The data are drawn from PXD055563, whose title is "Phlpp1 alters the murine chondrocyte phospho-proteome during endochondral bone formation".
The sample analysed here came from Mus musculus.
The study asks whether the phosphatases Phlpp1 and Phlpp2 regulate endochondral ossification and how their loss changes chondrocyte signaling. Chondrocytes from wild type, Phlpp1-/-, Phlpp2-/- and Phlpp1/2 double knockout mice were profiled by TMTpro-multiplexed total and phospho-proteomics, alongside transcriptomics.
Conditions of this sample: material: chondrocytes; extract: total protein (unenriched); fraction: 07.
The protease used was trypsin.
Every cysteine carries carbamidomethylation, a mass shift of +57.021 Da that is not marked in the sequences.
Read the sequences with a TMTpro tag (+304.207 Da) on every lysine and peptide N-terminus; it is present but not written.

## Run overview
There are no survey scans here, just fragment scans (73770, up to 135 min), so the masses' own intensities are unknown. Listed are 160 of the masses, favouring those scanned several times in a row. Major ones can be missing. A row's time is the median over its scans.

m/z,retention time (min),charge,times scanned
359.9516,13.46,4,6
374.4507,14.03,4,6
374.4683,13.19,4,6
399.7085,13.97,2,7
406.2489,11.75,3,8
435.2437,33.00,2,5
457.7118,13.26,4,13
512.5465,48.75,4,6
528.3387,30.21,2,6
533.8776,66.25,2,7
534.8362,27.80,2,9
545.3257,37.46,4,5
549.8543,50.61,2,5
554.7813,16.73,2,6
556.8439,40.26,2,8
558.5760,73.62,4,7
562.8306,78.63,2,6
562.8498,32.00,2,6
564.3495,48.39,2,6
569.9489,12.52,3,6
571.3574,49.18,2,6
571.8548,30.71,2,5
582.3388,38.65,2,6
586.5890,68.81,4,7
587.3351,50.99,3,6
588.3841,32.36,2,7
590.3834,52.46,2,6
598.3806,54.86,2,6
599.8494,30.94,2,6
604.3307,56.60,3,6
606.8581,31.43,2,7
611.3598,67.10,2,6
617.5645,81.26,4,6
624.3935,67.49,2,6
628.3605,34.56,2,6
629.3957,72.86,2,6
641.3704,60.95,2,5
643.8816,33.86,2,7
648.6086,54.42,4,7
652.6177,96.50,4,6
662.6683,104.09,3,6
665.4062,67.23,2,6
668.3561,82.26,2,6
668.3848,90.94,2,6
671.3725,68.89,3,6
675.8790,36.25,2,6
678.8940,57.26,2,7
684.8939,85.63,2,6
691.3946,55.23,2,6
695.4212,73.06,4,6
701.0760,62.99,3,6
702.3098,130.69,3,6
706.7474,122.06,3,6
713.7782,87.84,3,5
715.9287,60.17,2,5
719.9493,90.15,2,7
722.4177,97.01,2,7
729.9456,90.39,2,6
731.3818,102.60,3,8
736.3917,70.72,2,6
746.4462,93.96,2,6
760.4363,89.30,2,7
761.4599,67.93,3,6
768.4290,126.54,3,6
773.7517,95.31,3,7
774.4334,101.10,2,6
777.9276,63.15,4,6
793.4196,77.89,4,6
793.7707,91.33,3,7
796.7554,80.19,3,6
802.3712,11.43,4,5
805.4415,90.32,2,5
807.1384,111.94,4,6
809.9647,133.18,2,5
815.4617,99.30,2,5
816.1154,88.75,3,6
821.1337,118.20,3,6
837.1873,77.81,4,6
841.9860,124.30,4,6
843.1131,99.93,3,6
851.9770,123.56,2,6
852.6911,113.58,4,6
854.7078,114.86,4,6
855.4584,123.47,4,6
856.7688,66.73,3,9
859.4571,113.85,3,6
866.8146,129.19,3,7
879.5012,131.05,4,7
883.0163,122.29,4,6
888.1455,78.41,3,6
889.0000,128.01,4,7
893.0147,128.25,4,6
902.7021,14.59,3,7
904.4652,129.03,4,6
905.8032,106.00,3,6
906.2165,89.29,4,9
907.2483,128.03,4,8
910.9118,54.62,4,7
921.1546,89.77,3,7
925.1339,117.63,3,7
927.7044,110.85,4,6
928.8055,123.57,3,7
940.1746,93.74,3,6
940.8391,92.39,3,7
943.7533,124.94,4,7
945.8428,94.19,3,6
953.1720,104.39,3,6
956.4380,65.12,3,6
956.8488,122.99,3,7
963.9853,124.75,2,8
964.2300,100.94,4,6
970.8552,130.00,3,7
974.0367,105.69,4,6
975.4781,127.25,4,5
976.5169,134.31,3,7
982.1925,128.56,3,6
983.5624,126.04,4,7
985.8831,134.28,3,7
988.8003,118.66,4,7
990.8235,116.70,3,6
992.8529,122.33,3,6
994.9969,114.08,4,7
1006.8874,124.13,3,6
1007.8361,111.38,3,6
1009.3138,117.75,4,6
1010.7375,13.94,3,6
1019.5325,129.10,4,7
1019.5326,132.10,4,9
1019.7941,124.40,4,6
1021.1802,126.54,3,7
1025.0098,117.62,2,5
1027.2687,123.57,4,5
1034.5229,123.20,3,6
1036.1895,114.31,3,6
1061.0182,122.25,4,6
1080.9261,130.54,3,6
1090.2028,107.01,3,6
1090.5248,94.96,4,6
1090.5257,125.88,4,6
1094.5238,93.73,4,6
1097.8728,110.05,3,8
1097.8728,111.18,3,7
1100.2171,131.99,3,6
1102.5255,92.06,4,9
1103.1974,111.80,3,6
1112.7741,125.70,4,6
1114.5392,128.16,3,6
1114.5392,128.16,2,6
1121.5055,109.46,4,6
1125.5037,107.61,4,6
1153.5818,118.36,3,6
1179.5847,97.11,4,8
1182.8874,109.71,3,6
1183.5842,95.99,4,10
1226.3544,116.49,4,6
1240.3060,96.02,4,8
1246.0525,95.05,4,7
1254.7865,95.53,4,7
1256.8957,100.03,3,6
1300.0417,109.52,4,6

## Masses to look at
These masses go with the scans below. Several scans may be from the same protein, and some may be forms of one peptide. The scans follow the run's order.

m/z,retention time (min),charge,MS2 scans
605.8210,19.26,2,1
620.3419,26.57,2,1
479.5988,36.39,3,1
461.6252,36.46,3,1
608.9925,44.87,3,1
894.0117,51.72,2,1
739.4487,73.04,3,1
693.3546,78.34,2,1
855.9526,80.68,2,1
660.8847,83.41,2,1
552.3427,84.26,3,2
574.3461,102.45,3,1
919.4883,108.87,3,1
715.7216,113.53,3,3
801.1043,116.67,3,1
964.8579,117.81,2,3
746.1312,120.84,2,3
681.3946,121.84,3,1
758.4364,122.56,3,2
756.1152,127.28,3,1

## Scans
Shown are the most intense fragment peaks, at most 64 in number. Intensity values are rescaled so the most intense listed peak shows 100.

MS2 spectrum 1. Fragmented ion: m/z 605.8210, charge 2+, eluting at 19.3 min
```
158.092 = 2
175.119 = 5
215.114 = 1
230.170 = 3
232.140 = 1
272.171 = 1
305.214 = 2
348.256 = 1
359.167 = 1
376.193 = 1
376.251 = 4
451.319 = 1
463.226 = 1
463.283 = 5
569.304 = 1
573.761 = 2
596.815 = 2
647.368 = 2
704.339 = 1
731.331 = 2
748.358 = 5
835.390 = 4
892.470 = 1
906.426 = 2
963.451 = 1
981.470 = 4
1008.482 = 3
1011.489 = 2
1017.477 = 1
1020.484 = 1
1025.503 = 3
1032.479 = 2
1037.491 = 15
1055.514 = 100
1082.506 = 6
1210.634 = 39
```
What each peak is:
175.119,y1
232.140,y2
376.193,y4
463.226,y5
748.358,y8
835.390,y9
376.251,b1
463.283,b2
647.368,b4
892.470,b7
158.092,y1-NH3
215.114,y2-NH3
359.167,y4-NH3
731.331,y8-NH3
348.256,a1
596.815,precursor-H2O++
1210.634,precursor
305.214,tag ion
Candidate peptides:
#1 ASPSTSGSGR: 99%

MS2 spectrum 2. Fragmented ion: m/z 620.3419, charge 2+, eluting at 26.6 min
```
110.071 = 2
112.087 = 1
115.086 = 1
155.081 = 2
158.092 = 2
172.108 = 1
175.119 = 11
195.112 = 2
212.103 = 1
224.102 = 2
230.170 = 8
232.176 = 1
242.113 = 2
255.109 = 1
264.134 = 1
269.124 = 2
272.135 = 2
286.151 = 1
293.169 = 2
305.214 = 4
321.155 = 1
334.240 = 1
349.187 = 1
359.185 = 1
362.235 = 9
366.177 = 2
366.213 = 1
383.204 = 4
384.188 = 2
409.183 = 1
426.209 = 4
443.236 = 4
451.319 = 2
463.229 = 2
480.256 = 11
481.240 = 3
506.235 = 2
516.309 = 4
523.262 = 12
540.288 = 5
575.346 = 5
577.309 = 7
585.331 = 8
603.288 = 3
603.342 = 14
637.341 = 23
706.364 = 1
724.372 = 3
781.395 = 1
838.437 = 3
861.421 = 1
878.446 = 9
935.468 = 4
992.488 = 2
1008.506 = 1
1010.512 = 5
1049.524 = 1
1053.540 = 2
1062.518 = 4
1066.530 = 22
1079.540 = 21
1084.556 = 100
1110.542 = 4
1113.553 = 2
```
What each peak is:
175.119,y1
443.236,y4
540.288,y5
637.341,y6
724.372,y7
781.395,y8
878.446,y9
362.235,b1
516.309,b3
603.342,b4
158.092,y1-NH3
272.135,y2-NH3
426.209,y4-NH3
523.262,y5-NH3
706.364,y7-H2O
861.421,y9-NH3
585.331,b4-H2O
334.240,a1
575.346,a4
224.102,int. PGS-H2O
242.113,int. PGS
269.124,int. PGN
349.187,int. PPPG
366.177,int. PPGN
463.229,int. PPPGN
112.087,imm(R-NH3)
305.214,tag ion
Candidate peptides:
#1 GPGSPPPGNR: 99%

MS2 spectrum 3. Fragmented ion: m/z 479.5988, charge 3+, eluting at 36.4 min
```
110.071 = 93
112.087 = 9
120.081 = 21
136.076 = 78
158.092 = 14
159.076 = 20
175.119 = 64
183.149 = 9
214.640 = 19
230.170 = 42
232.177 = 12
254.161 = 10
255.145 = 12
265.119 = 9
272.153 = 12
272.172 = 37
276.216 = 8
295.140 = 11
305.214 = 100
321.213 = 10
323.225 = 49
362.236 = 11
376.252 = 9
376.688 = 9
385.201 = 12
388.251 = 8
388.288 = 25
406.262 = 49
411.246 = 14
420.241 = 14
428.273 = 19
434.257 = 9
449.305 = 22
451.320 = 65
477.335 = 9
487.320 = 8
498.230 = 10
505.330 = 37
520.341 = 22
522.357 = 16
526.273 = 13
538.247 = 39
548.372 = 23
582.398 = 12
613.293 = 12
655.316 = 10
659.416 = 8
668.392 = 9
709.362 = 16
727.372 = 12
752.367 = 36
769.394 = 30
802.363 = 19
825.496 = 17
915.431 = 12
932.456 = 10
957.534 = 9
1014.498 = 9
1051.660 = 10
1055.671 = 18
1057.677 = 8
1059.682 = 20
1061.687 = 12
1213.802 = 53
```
What each peak is:
175.119,y1
272.172,y2
428.273,y3
214.640,y3++
272.153,y4++
769.394,y6
385.201,y6++
932.456,y7
406.262,b1
505.330,b2
668.392,b3
158.092,y1-NH3
254.161,y2-H2O
255.145,y2-NH3
411.246,y3-NH3
526.273,y4-NH3
655.316,y5-NH3
752.367,y6-NH3
376.688,y6-NH3++
915.431,y7-NH3
1014.498,y8-NH3
487.320,b2-H2O
477.335,a2
498.230,int. PEDR
112.087,imm(R-NH3)
136.076,imm(Y)
305.214,tag ion
Candidate peptides:
#1 TVYPEDRPR: 99%

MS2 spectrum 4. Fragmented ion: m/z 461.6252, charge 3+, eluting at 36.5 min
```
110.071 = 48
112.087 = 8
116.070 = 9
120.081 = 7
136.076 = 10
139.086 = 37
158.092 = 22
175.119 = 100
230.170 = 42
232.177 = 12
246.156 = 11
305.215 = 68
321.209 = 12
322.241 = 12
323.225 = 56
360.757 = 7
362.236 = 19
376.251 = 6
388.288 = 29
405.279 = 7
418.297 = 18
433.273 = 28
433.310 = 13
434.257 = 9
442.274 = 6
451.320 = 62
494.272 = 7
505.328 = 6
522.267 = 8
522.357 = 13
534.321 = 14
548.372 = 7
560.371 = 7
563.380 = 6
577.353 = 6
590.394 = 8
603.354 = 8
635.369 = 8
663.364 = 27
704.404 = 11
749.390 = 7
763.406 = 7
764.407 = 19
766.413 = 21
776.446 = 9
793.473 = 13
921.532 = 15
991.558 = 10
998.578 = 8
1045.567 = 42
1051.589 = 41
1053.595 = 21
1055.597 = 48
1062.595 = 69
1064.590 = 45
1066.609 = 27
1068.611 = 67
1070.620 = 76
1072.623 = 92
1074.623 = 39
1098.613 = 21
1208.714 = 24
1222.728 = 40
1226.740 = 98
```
What each peak is:
175.119,y1
360.757,y3++
376.251,b1
433.273,b2
534.321,b3
663.364,b4
158.092,y1-NH3
405.279,a2
635.369,a4
112.087,imm(R-NH3)
305.215,tag ion
Candidate peptides:
#1 AGTEKLR: 45%

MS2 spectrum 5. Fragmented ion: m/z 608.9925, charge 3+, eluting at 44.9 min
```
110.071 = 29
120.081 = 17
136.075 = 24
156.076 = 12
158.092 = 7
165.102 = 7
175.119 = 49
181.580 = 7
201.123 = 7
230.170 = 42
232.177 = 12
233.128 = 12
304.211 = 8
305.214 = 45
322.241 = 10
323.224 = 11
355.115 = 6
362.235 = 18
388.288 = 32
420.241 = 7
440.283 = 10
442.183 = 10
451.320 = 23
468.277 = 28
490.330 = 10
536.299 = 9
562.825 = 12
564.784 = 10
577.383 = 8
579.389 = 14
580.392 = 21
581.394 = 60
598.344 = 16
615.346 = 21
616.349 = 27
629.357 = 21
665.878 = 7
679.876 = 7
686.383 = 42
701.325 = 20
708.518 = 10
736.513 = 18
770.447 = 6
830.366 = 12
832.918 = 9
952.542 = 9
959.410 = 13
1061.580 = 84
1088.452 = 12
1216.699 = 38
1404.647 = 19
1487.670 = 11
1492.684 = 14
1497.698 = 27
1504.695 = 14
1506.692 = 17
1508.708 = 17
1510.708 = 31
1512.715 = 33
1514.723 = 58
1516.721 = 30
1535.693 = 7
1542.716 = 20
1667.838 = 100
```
What each peak is:
175.119,y1
701.325,y5
830.366,y6
959.410,y7
1088.452,y8
562.825,b4++
598.344,b5++
679.876,b6++
158.092,y1-NH3
136.075,imm(Y)
305.214,tag ion
Candidate peptides:
#1 KEEEAYYER: 90%

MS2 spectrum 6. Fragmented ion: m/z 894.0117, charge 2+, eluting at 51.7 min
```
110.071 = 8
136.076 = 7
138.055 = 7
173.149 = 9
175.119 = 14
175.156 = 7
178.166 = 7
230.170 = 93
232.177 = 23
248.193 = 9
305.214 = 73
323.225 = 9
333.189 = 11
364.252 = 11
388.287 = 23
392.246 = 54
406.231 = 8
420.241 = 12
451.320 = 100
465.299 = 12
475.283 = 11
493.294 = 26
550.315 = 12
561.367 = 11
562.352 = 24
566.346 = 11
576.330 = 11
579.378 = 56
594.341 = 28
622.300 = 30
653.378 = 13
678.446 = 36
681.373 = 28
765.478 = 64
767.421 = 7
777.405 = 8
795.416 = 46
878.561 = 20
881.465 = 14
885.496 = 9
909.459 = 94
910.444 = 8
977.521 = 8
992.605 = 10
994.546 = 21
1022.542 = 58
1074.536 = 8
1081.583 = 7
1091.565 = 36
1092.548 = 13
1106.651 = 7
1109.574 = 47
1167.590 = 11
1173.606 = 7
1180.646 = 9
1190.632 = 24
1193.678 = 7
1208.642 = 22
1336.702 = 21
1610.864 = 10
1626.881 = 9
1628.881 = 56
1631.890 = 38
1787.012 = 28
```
What each peak is:
451.320,y1
579.378,y2
678.446,y3
765.478,y4
878.561,y5
992.605,y6
1106.651,y7
1193.678,y8
392.246,b1
493.294,b2
594.341,b3
681.373,b4
795.416,b5
909.459,b6
1022.542,b7
1109.574,b8
1208.642,b9
1336.702,b10
561.367,y2-H2O
562.352,y2-NH3
475.283,b2-H2O
576.330,b3-H2O
777.405,b5-H2O
1091.565,b8-H2O
1092.548,b8-NH3
1190.632,b9-H2O
364.252,a1
465.299,a2
566.346,a3
653.378,a4
767.421,a5
881.465,a6
994.546,a7
1081.583,a8
1180.646,a9
885.496,precursor-NH3++
1787.012,precursor
305.214,tag ion
Candidate peptides:
#1 STTSNNLSVQK: 99%

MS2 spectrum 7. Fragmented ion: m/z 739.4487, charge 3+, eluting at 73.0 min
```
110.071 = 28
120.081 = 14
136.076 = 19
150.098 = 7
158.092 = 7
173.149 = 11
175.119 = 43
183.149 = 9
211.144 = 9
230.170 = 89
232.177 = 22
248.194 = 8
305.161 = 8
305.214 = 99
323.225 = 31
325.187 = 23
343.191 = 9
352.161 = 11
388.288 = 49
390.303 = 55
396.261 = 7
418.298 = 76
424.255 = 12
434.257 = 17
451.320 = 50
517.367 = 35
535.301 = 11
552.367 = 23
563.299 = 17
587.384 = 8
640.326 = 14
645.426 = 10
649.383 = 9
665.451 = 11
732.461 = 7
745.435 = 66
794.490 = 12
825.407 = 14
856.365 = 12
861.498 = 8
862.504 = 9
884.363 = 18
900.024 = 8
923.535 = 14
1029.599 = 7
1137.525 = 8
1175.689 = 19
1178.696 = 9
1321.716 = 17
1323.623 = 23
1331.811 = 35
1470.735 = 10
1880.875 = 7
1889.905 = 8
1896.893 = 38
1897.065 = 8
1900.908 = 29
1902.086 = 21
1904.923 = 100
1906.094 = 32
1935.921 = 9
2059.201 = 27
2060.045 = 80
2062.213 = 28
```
What each peak is:
451.320,y1
552.367,y2
665.451,y3
794.490,y4
923.535,y5
900.024,y10++
418.298,b1
517.367,b2
645.426,b3
732.461,b4
861.498,b5
390.303,a1
649.383,int. SEK
305.214,tag ion
Candidate peptides:
#1 IVQSEKEELTK: 99%

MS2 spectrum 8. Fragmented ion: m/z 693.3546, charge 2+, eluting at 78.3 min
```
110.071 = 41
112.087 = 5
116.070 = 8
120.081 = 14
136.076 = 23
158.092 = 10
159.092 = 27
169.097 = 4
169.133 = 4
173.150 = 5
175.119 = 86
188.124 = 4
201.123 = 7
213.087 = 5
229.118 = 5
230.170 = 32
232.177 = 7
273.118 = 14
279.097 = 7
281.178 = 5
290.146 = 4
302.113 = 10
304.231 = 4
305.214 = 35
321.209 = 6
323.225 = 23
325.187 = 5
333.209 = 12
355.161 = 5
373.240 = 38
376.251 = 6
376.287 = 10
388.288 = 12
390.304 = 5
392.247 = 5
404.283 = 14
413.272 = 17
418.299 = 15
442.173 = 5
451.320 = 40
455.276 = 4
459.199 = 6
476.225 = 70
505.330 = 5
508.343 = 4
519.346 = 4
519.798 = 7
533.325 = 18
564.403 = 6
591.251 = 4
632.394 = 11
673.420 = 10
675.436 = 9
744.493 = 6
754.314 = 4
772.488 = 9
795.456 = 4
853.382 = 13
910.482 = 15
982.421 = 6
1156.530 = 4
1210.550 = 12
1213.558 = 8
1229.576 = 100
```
What each peak is:
175.119,y1
290.146,y2
476.225,y3
591.251,y4
754.314,y5
853.382,y6
982.421,y7
404.283,b1
533.325,b2
632.394,b3
795.456,b4
910.482,b5
158.092,y1-NH3
273.118,y2-NH3
459.199,y3-NH3
376.287,a1
505.330,a2
112.087,imm(R-NH3)
136.076,imm(Y)
159.092,imm(W)
305.214,tag ion
Candidate peptides:
#1 VEVYDWDR: 98%

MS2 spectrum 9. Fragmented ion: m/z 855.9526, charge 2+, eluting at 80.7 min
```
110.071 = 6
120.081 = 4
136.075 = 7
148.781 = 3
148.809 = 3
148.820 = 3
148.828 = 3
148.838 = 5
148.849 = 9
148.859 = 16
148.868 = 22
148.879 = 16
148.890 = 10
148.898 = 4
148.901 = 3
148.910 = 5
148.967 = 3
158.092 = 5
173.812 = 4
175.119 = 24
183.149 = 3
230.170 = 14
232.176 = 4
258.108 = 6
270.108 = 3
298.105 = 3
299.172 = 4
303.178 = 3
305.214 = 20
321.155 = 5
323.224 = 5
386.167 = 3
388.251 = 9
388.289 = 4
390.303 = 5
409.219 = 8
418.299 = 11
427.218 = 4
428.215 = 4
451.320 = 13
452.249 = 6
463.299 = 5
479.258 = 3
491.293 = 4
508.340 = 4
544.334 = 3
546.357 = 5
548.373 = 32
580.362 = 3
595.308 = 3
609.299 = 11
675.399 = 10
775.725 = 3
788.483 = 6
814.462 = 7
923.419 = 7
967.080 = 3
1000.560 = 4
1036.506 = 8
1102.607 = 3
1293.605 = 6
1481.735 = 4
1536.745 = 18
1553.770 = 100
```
What each peak is:
175.119,y1
409.219,y3
609.299,y5
923.419,y8
1036.506,y9
1293.605,y11
418.299,b1
546.357,b2
675.399,b3
788.483,b4
1102.607,b7
158.092,y1-NH3
321.155,y2-NH3
390.303,a1
299.172,int. LGQ
386.167,int. GQEA
428.215,int. QELG
136.075,imm(Y)
305.214,tag ion
Candidate peptides:
#1 LQELGQEAEAYR: 99%

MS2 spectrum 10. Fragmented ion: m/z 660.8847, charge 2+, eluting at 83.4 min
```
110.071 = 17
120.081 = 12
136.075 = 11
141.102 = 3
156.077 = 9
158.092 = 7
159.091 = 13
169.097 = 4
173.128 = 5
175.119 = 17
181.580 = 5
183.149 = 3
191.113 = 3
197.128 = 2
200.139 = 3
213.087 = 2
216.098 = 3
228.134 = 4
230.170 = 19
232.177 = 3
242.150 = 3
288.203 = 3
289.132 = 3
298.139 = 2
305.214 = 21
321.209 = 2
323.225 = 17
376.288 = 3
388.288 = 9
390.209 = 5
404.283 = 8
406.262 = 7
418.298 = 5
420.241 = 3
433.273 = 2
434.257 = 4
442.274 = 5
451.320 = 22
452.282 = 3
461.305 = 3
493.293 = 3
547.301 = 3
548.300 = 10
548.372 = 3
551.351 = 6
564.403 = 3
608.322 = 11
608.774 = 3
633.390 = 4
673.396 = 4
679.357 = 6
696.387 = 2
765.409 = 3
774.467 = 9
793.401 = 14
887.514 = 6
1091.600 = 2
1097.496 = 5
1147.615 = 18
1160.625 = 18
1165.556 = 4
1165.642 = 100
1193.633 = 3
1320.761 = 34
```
What each peak is:
175.119,y1
547.301,y4
887.514,y7
434.257,b1
548.300,b2
774.467,b4
158.092,y1-NH3
289.132,y2-NH3
406.262,a1
633.390,a3
1320.761,precursor
305.214,tag ion
Candidate peptides:
#1 ENIILQMR: 40%

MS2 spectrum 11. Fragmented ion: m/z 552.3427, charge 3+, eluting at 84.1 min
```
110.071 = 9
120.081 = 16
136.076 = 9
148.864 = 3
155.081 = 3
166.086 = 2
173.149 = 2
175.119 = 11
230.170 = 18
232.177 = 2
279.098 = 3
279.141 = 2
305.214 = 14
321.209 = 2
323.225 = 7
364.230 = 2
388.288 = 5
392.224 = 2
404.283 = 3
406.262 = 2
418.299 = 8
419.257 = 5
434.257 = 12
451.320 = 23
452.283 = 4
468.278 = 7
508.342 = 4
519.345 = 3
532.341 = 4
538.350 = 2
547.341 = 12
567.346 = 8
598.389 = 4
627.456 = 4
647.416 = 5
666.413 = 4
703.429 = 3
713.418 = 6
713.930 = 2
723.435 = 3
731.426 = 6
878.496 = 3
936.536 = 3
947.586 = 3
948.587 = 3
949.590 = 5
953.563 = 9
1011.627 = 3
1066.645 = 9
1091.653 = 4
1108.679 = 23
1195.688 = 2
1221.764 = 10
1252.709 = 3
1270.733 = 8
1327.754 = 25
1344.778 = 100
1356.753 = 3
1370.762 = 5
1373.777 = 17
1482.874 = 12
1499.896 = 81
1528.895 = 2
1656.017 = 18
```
What each peak is:
175.119,y1
1011.627,y6
1108.679,y7
1221.764,y8
434.257,b1
547.341,b2
731.426,b4
878.496,b5
647.416,y3-NH3
1091.653,y7-NH3
713.418,b4-H2O
406.262,a1
519.345,a2
703.429,a4
120.081,imm(F)
305.214,tag ion
Candidate peptides:
#1 ELPSFLGKR: 99%

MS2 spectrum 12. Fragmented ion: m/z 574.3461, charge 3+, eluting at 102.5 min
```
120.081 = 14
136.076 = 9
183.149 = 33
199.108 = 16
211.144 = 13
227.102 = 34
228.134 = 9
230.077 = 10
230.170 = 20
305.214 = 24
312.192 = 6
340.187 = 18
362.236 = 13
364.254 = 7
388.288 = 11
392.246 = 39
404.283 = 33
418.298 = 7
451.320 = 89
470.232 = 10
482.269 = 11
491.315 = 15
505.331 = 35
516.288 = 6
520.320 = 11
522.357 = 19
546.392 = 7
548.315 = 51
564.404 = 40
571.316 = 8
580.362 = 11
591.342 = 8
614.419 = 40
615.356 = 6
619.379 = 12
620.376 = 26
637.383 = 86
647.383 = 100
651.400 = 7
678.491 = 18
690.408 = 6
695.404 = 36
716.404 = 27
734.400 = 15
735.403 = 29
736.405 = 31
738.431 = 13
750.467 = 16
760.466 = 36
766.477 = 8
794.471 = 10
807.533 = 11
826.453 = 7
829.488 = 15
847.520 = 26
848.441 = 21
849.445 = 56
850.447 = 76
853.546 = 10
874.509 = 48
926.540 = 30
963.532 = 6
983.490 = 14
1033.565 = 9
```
What each peak is:
451.320,y1
580.362,y2
637.383,y3
750.467,y4
847.520,y5
362.236,b1
548.315,b2
647.383,b3
760.466,b4
874.509,b5
520.320,a2
305.214,tag ion
Candidate peptides:
#1 GWVINPLGEK: 99%

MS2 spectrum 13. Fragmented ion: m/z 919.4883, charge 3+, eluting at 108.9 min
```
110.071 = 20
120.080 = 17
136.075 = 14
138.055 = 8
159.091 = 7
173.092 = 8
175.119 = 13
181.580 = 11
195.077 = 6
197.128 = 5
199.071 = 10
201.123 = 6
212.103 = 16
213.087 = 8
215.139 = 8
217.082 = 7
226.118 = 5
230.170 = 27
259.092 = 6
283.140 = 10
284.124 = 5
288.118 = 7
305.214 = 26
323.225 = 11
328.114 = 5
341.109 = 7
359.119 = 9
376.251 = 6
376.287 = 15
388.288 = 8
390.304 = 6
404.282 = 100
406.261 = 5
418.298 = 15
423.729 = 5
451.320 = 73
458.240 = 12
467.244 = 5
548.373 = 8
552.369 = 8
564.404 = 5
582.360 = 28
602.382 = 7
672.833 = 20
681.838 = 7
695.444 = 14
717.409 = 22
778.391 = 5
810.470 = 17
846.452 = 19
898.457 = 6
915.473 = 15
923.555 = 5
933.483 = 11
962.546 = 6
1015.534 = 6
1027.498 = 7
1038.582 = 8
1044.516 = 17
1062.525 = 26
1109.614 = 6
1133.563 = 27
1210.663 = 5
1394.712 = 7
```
What each peak is:
451.320,y1
582.360,y2
695.444,y3
810.470,y4
923.555,y5
1038.582,y6
1109.614,y7
1210.663,y8
404.282,b1
602.382,b3
717.409,b4
846.452,b5
933.483,b6
1062.525,b7
1133.563,b8
915.473,b6-H2O
1044.516,b7-H2O
376.287,a1
173.092,int. AT
197.128,int. TL-H2O
199.071,int. TD-H2O
215.139,int. TL
217.082,int. TD
288.118,int. SEA
305.214,tag ion
Candidate peptides:
#1 VPTDESEAQTLATADLDLMK: 99%

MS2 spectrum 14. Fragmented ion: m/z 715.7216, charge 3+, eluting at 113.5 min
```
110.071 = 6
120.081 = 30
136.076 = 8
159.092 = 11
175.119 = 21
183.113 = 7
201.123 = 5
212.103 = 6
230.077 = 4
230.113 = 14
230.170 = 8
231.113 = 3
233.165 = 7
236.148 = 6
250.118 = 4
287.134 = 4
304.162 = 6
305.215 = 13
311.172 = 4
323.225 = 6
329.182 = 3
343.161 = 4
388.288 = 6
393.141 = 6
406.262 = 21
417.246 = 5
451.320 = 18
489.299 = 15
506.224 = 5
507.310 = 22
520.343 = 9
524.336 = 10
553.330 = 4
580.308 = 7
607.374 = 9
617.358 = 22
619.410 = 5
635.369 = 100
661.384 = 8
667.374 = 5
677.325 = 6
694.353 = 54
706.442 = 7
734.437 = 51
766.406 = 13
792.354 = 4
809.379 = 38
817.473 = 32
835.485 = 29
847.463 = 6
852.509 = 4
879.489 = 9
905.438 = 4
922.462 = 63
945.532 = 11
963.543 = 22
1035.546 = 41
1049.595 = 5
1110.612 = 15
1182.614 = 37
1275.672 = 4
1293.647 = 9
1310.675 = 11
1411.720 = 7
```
What each peak is:
175.119,y1
304.162,y2
417.246,y3
580.308,y4
694.353,y5
809.379,y6
922.462,y7
1035.546,y8
1182.614,y9
1310.675,y10
1411.720,y11
406.262,b1
507.310,b2
635.369,b3
734.437,b4
835.485,b5
963.543,b6
1110.612,b7
287.134,y2-NH3
677.325,y5-NH3
792.354,y6-NH3
905.438,y7-NH3
1293.647,y10-NH3
489.299,b2-H2O
617.358,b3-H2O
817.473,b5-H2O
945.532,b6-H2O
607.374,a3
706.442,a4
183.113,int. VT-H2O
201.123,int. VT
212.103,int. TQ-H2O
230.077,int. DN
230.113,int. TQ
311.172,int. TQV-H2O
329.182,int. TQV
343.161,int. LDN
393.141,int. DNY
506.224,int. LDNY
120.081,imm(F)
136.076,imm(Y)
305.215,tag ion
Candidate peptides:
#1 TTQVTQFILDNYIER: 99%

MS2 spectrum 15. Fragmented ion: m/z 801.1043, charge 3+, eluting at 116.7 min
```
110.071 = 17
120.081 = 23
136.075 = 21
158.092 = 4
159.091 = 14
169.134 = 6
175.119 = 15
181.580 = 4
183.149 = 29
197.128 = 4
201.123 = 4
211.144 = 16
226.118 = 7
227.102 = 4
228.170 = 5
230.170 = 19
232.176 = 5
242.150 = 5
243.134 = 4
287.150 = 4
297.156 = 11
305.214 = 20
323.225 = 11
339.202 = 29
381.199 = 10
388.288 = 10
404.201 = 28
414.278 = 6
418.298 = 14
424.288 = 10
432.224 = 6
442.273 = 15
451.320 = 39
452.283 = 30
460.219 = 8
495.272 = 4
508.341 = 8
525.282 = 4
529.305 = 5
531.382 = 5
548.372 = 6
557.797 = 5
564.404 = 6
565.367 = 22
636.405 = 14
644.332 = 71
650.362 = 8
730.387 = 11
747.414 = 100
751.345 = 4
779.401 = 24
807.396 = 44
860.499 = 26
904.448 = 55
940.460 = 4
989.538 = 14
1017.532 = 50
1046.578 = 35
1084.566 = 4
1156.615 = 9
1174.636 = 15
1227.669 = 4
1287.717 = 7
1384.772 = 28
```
What each peak is:
175.119,y1
650.362,y6
747.414,y7
860.499,y8
1046.578,y9
1174.636,y10
1287.717,y11
1384.772,y12
442.273,b1
529.305,b2
644.332,b3
807.396,b4
404.201,b4++
904.448,b5
1017.532,b6
557.797,b7++
1227.669,b8
158.092,y1-NH3
730.387,y7-NH3
414.278,a1
779.401,a4
989.538,a6
183.149,int. PL-CO
211.144,int. PL
226.118,int. PGA
242.150,int. LQ
297.156,int. PGAA
339.202,int. PLQ
452.283,int. LPLQ
460.219,int. PGAAY
525.282,int. PLQW
110.071,imm(H)
136.075,imm(Y)
159.091,imm(W)
305.214,tag ion
Candidate peptides:
#1 HSDYPLPLQWLPGAAYLR: 99%

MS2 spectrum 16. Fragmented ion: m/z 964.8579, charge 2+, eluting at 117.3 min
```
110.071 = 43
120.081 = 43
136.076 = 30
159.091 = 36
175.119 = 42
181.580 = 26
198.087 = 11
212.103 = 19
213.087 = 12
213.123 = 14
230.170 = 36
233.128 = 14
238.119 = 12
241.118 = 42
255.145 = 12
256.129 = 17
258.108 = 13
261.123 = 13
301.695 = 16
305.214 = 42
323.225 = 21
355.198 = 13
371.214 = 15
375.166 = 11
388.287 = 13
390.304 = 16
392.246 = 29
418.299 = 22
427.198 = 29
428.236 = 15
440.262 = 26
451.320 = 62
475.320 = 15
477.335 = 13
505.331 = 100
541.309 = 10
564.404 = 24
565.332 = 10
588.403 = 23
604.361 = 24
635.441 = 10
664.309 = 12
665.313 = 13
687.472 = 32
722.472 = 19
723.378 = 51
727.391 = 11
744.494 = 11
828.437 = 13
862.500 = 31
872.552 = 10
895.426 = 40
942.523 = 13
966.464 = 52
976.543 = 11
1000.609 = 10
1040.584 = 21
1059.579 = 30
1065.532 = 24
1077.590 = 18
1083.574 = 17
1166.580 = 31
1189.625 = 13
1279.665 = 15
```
What each peak is: no ion series assigned
Candidate peptides: no confident match
Seems to contain ions of: SIPPYNTEVTETTIVITWTPAPR/3 at m/z 964.19, with y1 175.119, y4 440.262, b2 505.331, y5 541.309, y6 727.391, y7 828.437, b5 862.500, b6 976.543, y9 1040.584, b7 1077.590

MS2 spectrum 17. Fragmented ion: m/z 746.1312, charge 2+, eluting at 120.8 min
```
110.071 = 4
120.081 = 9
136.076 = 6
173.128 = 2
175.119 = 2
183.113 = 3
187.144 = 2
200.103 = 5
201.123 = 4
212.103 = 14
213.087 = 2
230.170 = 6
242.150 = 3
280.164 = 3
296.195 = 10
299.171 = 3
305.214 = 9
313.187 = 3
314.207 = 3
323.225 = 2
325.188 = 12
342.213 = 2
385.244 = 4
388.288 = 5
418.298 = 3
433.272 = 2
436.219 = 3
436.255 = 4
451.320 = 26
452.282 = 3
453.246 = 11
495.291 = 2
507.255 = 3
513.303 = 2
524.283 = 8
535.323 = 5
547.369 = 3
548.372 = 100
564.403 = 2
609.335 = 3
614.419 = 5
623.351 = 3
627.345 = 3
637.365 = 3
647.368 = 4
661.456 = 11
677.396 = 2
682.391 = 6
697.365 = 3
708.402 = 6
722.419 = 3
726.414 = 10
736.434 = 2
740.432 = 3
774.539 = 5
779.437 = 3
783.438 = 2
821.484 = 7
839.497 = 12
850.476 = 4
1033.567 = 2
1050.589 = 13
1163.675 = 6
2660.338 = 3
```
What each peak is: no ion series assigned
Candidate peptides: unknown

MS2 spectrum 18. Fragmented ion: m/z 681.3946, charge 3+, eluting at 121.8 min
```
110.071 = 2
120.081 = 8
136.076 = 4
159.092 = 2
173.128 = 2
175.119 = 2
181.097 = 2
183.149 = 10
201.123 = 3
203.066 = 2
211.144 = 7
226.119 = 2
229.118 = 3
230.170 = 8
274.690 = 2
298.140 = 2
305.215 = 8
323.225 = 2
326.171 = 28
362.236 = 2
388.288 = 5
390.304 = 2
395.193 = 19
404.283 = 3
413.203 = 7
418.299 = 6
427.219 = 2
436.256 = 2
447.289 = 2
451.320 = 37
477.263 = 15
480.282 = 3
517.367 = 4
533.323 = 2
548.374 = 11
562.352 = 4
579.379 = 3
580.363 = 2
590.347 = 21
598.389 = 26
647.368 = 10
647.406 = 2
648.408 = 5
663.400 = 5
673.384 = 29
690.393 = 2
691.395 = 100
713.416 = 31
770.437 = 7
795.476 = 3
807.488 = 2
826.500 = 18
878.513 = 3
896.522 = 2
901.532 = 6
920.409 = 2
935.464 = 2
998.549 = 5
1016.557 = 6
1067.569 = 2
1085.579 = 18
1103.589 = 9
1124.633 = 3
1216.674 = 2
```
What each peak is:
451.320,y1
598.389,y2
713.416,y3
826.500,y4
362.236,b1
477.263,b2
590.347,b3
691.395,b4
901.532,b6
1016.557,b7
1103.589,b8
1216.674,b9
673.384,b4-H2O
770.437,b5-H2O
998.549,b7-H2O
1085.579,b8-H2O
562.352,a3
663.400,a4
173.128,int. SL-CO
183.149,int. PL-CO
201.123,int. SL
203.066,int. DS
211.144,int. PL
229.118,int. DL
326.171,int. PLD
413.203,int. PLDS
427.219,int. DLTP
120.081,imm(F)
305.215,tag ion
Candidate peptides:
#1 GDLTPLDSLIDFK: 99%

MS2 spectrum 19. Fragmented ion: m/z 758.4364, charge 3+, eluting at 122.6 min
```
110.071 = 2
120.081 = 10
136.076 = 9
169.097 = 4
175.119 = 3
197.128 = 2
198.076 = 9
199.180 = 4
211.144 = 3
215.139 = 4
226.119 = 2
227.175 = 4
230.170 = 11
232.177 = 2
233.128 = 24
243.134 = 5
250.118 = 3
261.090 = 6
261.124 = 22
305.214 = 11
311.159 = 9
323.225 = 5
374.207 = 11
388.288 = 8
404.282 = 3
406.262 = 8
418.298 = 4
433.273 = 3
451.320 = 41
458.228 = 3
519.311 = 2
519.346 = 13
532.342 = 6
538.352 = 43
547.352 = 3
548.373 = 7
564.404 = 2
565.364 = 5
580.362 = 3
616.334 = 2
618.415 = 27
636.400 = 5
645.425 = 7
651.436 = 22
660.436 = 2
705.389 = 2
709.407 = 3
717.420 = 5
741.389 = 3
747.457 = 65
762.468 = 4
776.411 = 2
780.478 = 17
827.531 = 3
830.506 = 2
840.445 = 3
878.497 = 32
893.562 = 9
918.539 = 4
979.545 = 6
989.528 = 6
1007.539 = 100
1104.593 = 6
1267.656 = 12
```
What each peak is:
451.320,y1
538.352,y2
651.436,y3
780.478,y4
893.562,y5
406.262,b1
519.346,b2
618.415,b3
747.457,b4
878.497,b5
1007.539,b6
1104.593,b7
1267.656,b8
762.468,y4-H2O
989.528,b6-H2O
979.545,a6
199.180,int. LL-CO
215.139,int. LE-CO
227.175,int. LL
233.128,int. PY-CO
243.134,int. LE
261.090,int. EM
261.124,int. PY
374.207,int. PYL
616.334,int. PYLLE
136.076,imm(Y)
305.214,tag ion
Candidate peptides:
#1 TLVEMEPYLLELSK: 99%

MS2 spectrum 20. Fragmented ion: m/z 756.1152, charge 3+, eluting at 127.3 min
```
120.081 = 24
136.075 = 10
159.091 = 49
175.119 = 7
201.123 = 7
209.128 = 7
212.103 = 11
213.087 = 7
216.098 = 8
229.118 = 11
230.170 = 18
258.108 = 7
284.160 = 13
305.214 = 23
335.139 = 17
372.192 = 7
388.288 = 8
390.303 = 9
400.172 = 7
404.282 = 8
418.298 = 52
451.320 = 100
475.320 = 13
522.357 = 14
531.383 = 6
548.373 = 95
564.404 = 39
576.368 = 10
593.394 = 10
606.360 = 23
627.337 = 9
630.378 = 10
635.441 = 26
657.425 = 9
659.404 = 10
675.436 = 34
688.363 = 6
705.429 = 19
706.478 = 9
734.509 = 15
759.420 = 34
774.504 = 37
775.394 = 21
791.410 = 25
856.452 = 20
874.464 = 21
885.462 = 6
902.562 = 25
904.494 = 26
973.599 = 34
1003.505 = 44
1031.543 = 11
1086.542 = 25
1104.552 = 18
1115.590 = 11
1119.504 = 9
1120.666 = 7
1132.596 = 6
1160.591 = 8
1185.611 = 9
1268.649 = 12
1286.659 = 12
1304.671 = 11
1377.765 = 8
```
What each peak is:
451.320,y1
548.373,y2
475.320,b2
576.368,b3
675.436,b4
774.504,b5
902.562,b6
973.599,b7
1120.666,b8
1377.765,b10
659.404,y3-H2O
657.425,b4-H2O
120.081,imm(F)
305.214,tag ion
Candidate peptides:
#1 GLTVVQAFQELVEPK: 98%
Looks chimeric with: GYYSVETVTLLVALK/3 at m/z 755.45, with y2 564.404, y3 635.441, b3 688.363, y4 734.509, b4 775.394, b5 874.464, b6 1003.505, b7 1104.552, b9 1304.671

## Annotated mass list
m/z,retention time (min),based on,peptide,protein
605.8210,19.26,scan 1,ASPSTSGSGR,Rsrp1
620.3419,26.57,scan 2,GPGSPPPGNR,Fut11
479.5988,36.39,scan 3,TVYPEDRPR,Rsrp1
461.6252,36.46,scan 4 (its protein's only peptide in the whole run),AGTEKLR (only a guess),"Sntg2, if the peptide is right (rests on one peptide)"
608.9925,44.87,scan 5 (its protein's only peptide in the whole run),KEEEAYYER,Prpf18 (rests on one peptide)
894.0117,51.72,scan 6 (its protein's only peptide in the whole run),STTSNNLSVQK,Peg3 (rests on one peptide)
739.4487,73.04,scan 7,IVQSEKEELTK,Golga4
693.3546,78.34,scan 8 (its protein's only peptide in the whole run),VEVYDWDR,Cpne8 (or a close relative) (rests on one peptide)
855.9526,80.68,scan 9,LQELGQEAEAYR,Golga4
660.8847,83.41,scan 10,ENIILQMR (only a guess),"Golga4, if the peptide is right"
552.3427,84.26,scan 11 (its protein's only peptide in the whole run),ELPSFLGKR,S100a4 (rests on one peptide)
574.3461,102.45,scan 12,GWVINPLGEK,Slc4a2
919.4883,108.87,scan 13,VPTDESEAQTLATADLDLMK,Slc4a2
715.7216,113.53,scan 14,TTQVTQFILDNYIER,Dhx36
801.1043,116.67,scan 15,HSDYPLPLQWLPGAAYLR,Fut11
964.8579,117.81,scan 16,unlabelled,-
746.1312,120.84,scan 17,unlabelled,-
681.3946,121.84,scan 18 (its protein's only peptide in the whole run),GDLTPLDSLIDFK,Gsdma2 (or a close relative) (rests on one peptide)
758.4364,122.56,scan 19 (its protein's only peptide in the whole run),TLVEMEPYLLELSK,Dph6 (rests on one peptide)
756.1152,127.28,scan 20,GLTVVQAFQELVEPK,Fdps

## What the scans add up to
- Scans 1 and 3: 2 peptides of Arginine/serine-rich protein 1 (Rsrp1, Q3UC65). These scans cover residues 22-31 and 155-163 of its 298 residues.
- Scans 2 and 15: 2 peptides of GDP-fucose protein O-fucosyltransferase 4 (Fut11, Q8BHC9). These scans cover residues 57-66 and 170-187 of its 489 residues.
- Scans 7 and 9: 2 peptides of Golgin subfamily A member 4 (Golga4, Q91VW5). These scans cover residues 575-586 and 1097-1107 of its 2238 residues. Scan 10 may belong here too.
- Scans 12 and 13: 2 peptides of Anion exchange protein 2 (Slc4a2, P13808). These scans cover residues 251-270 and 973-982 of its 1237 residues.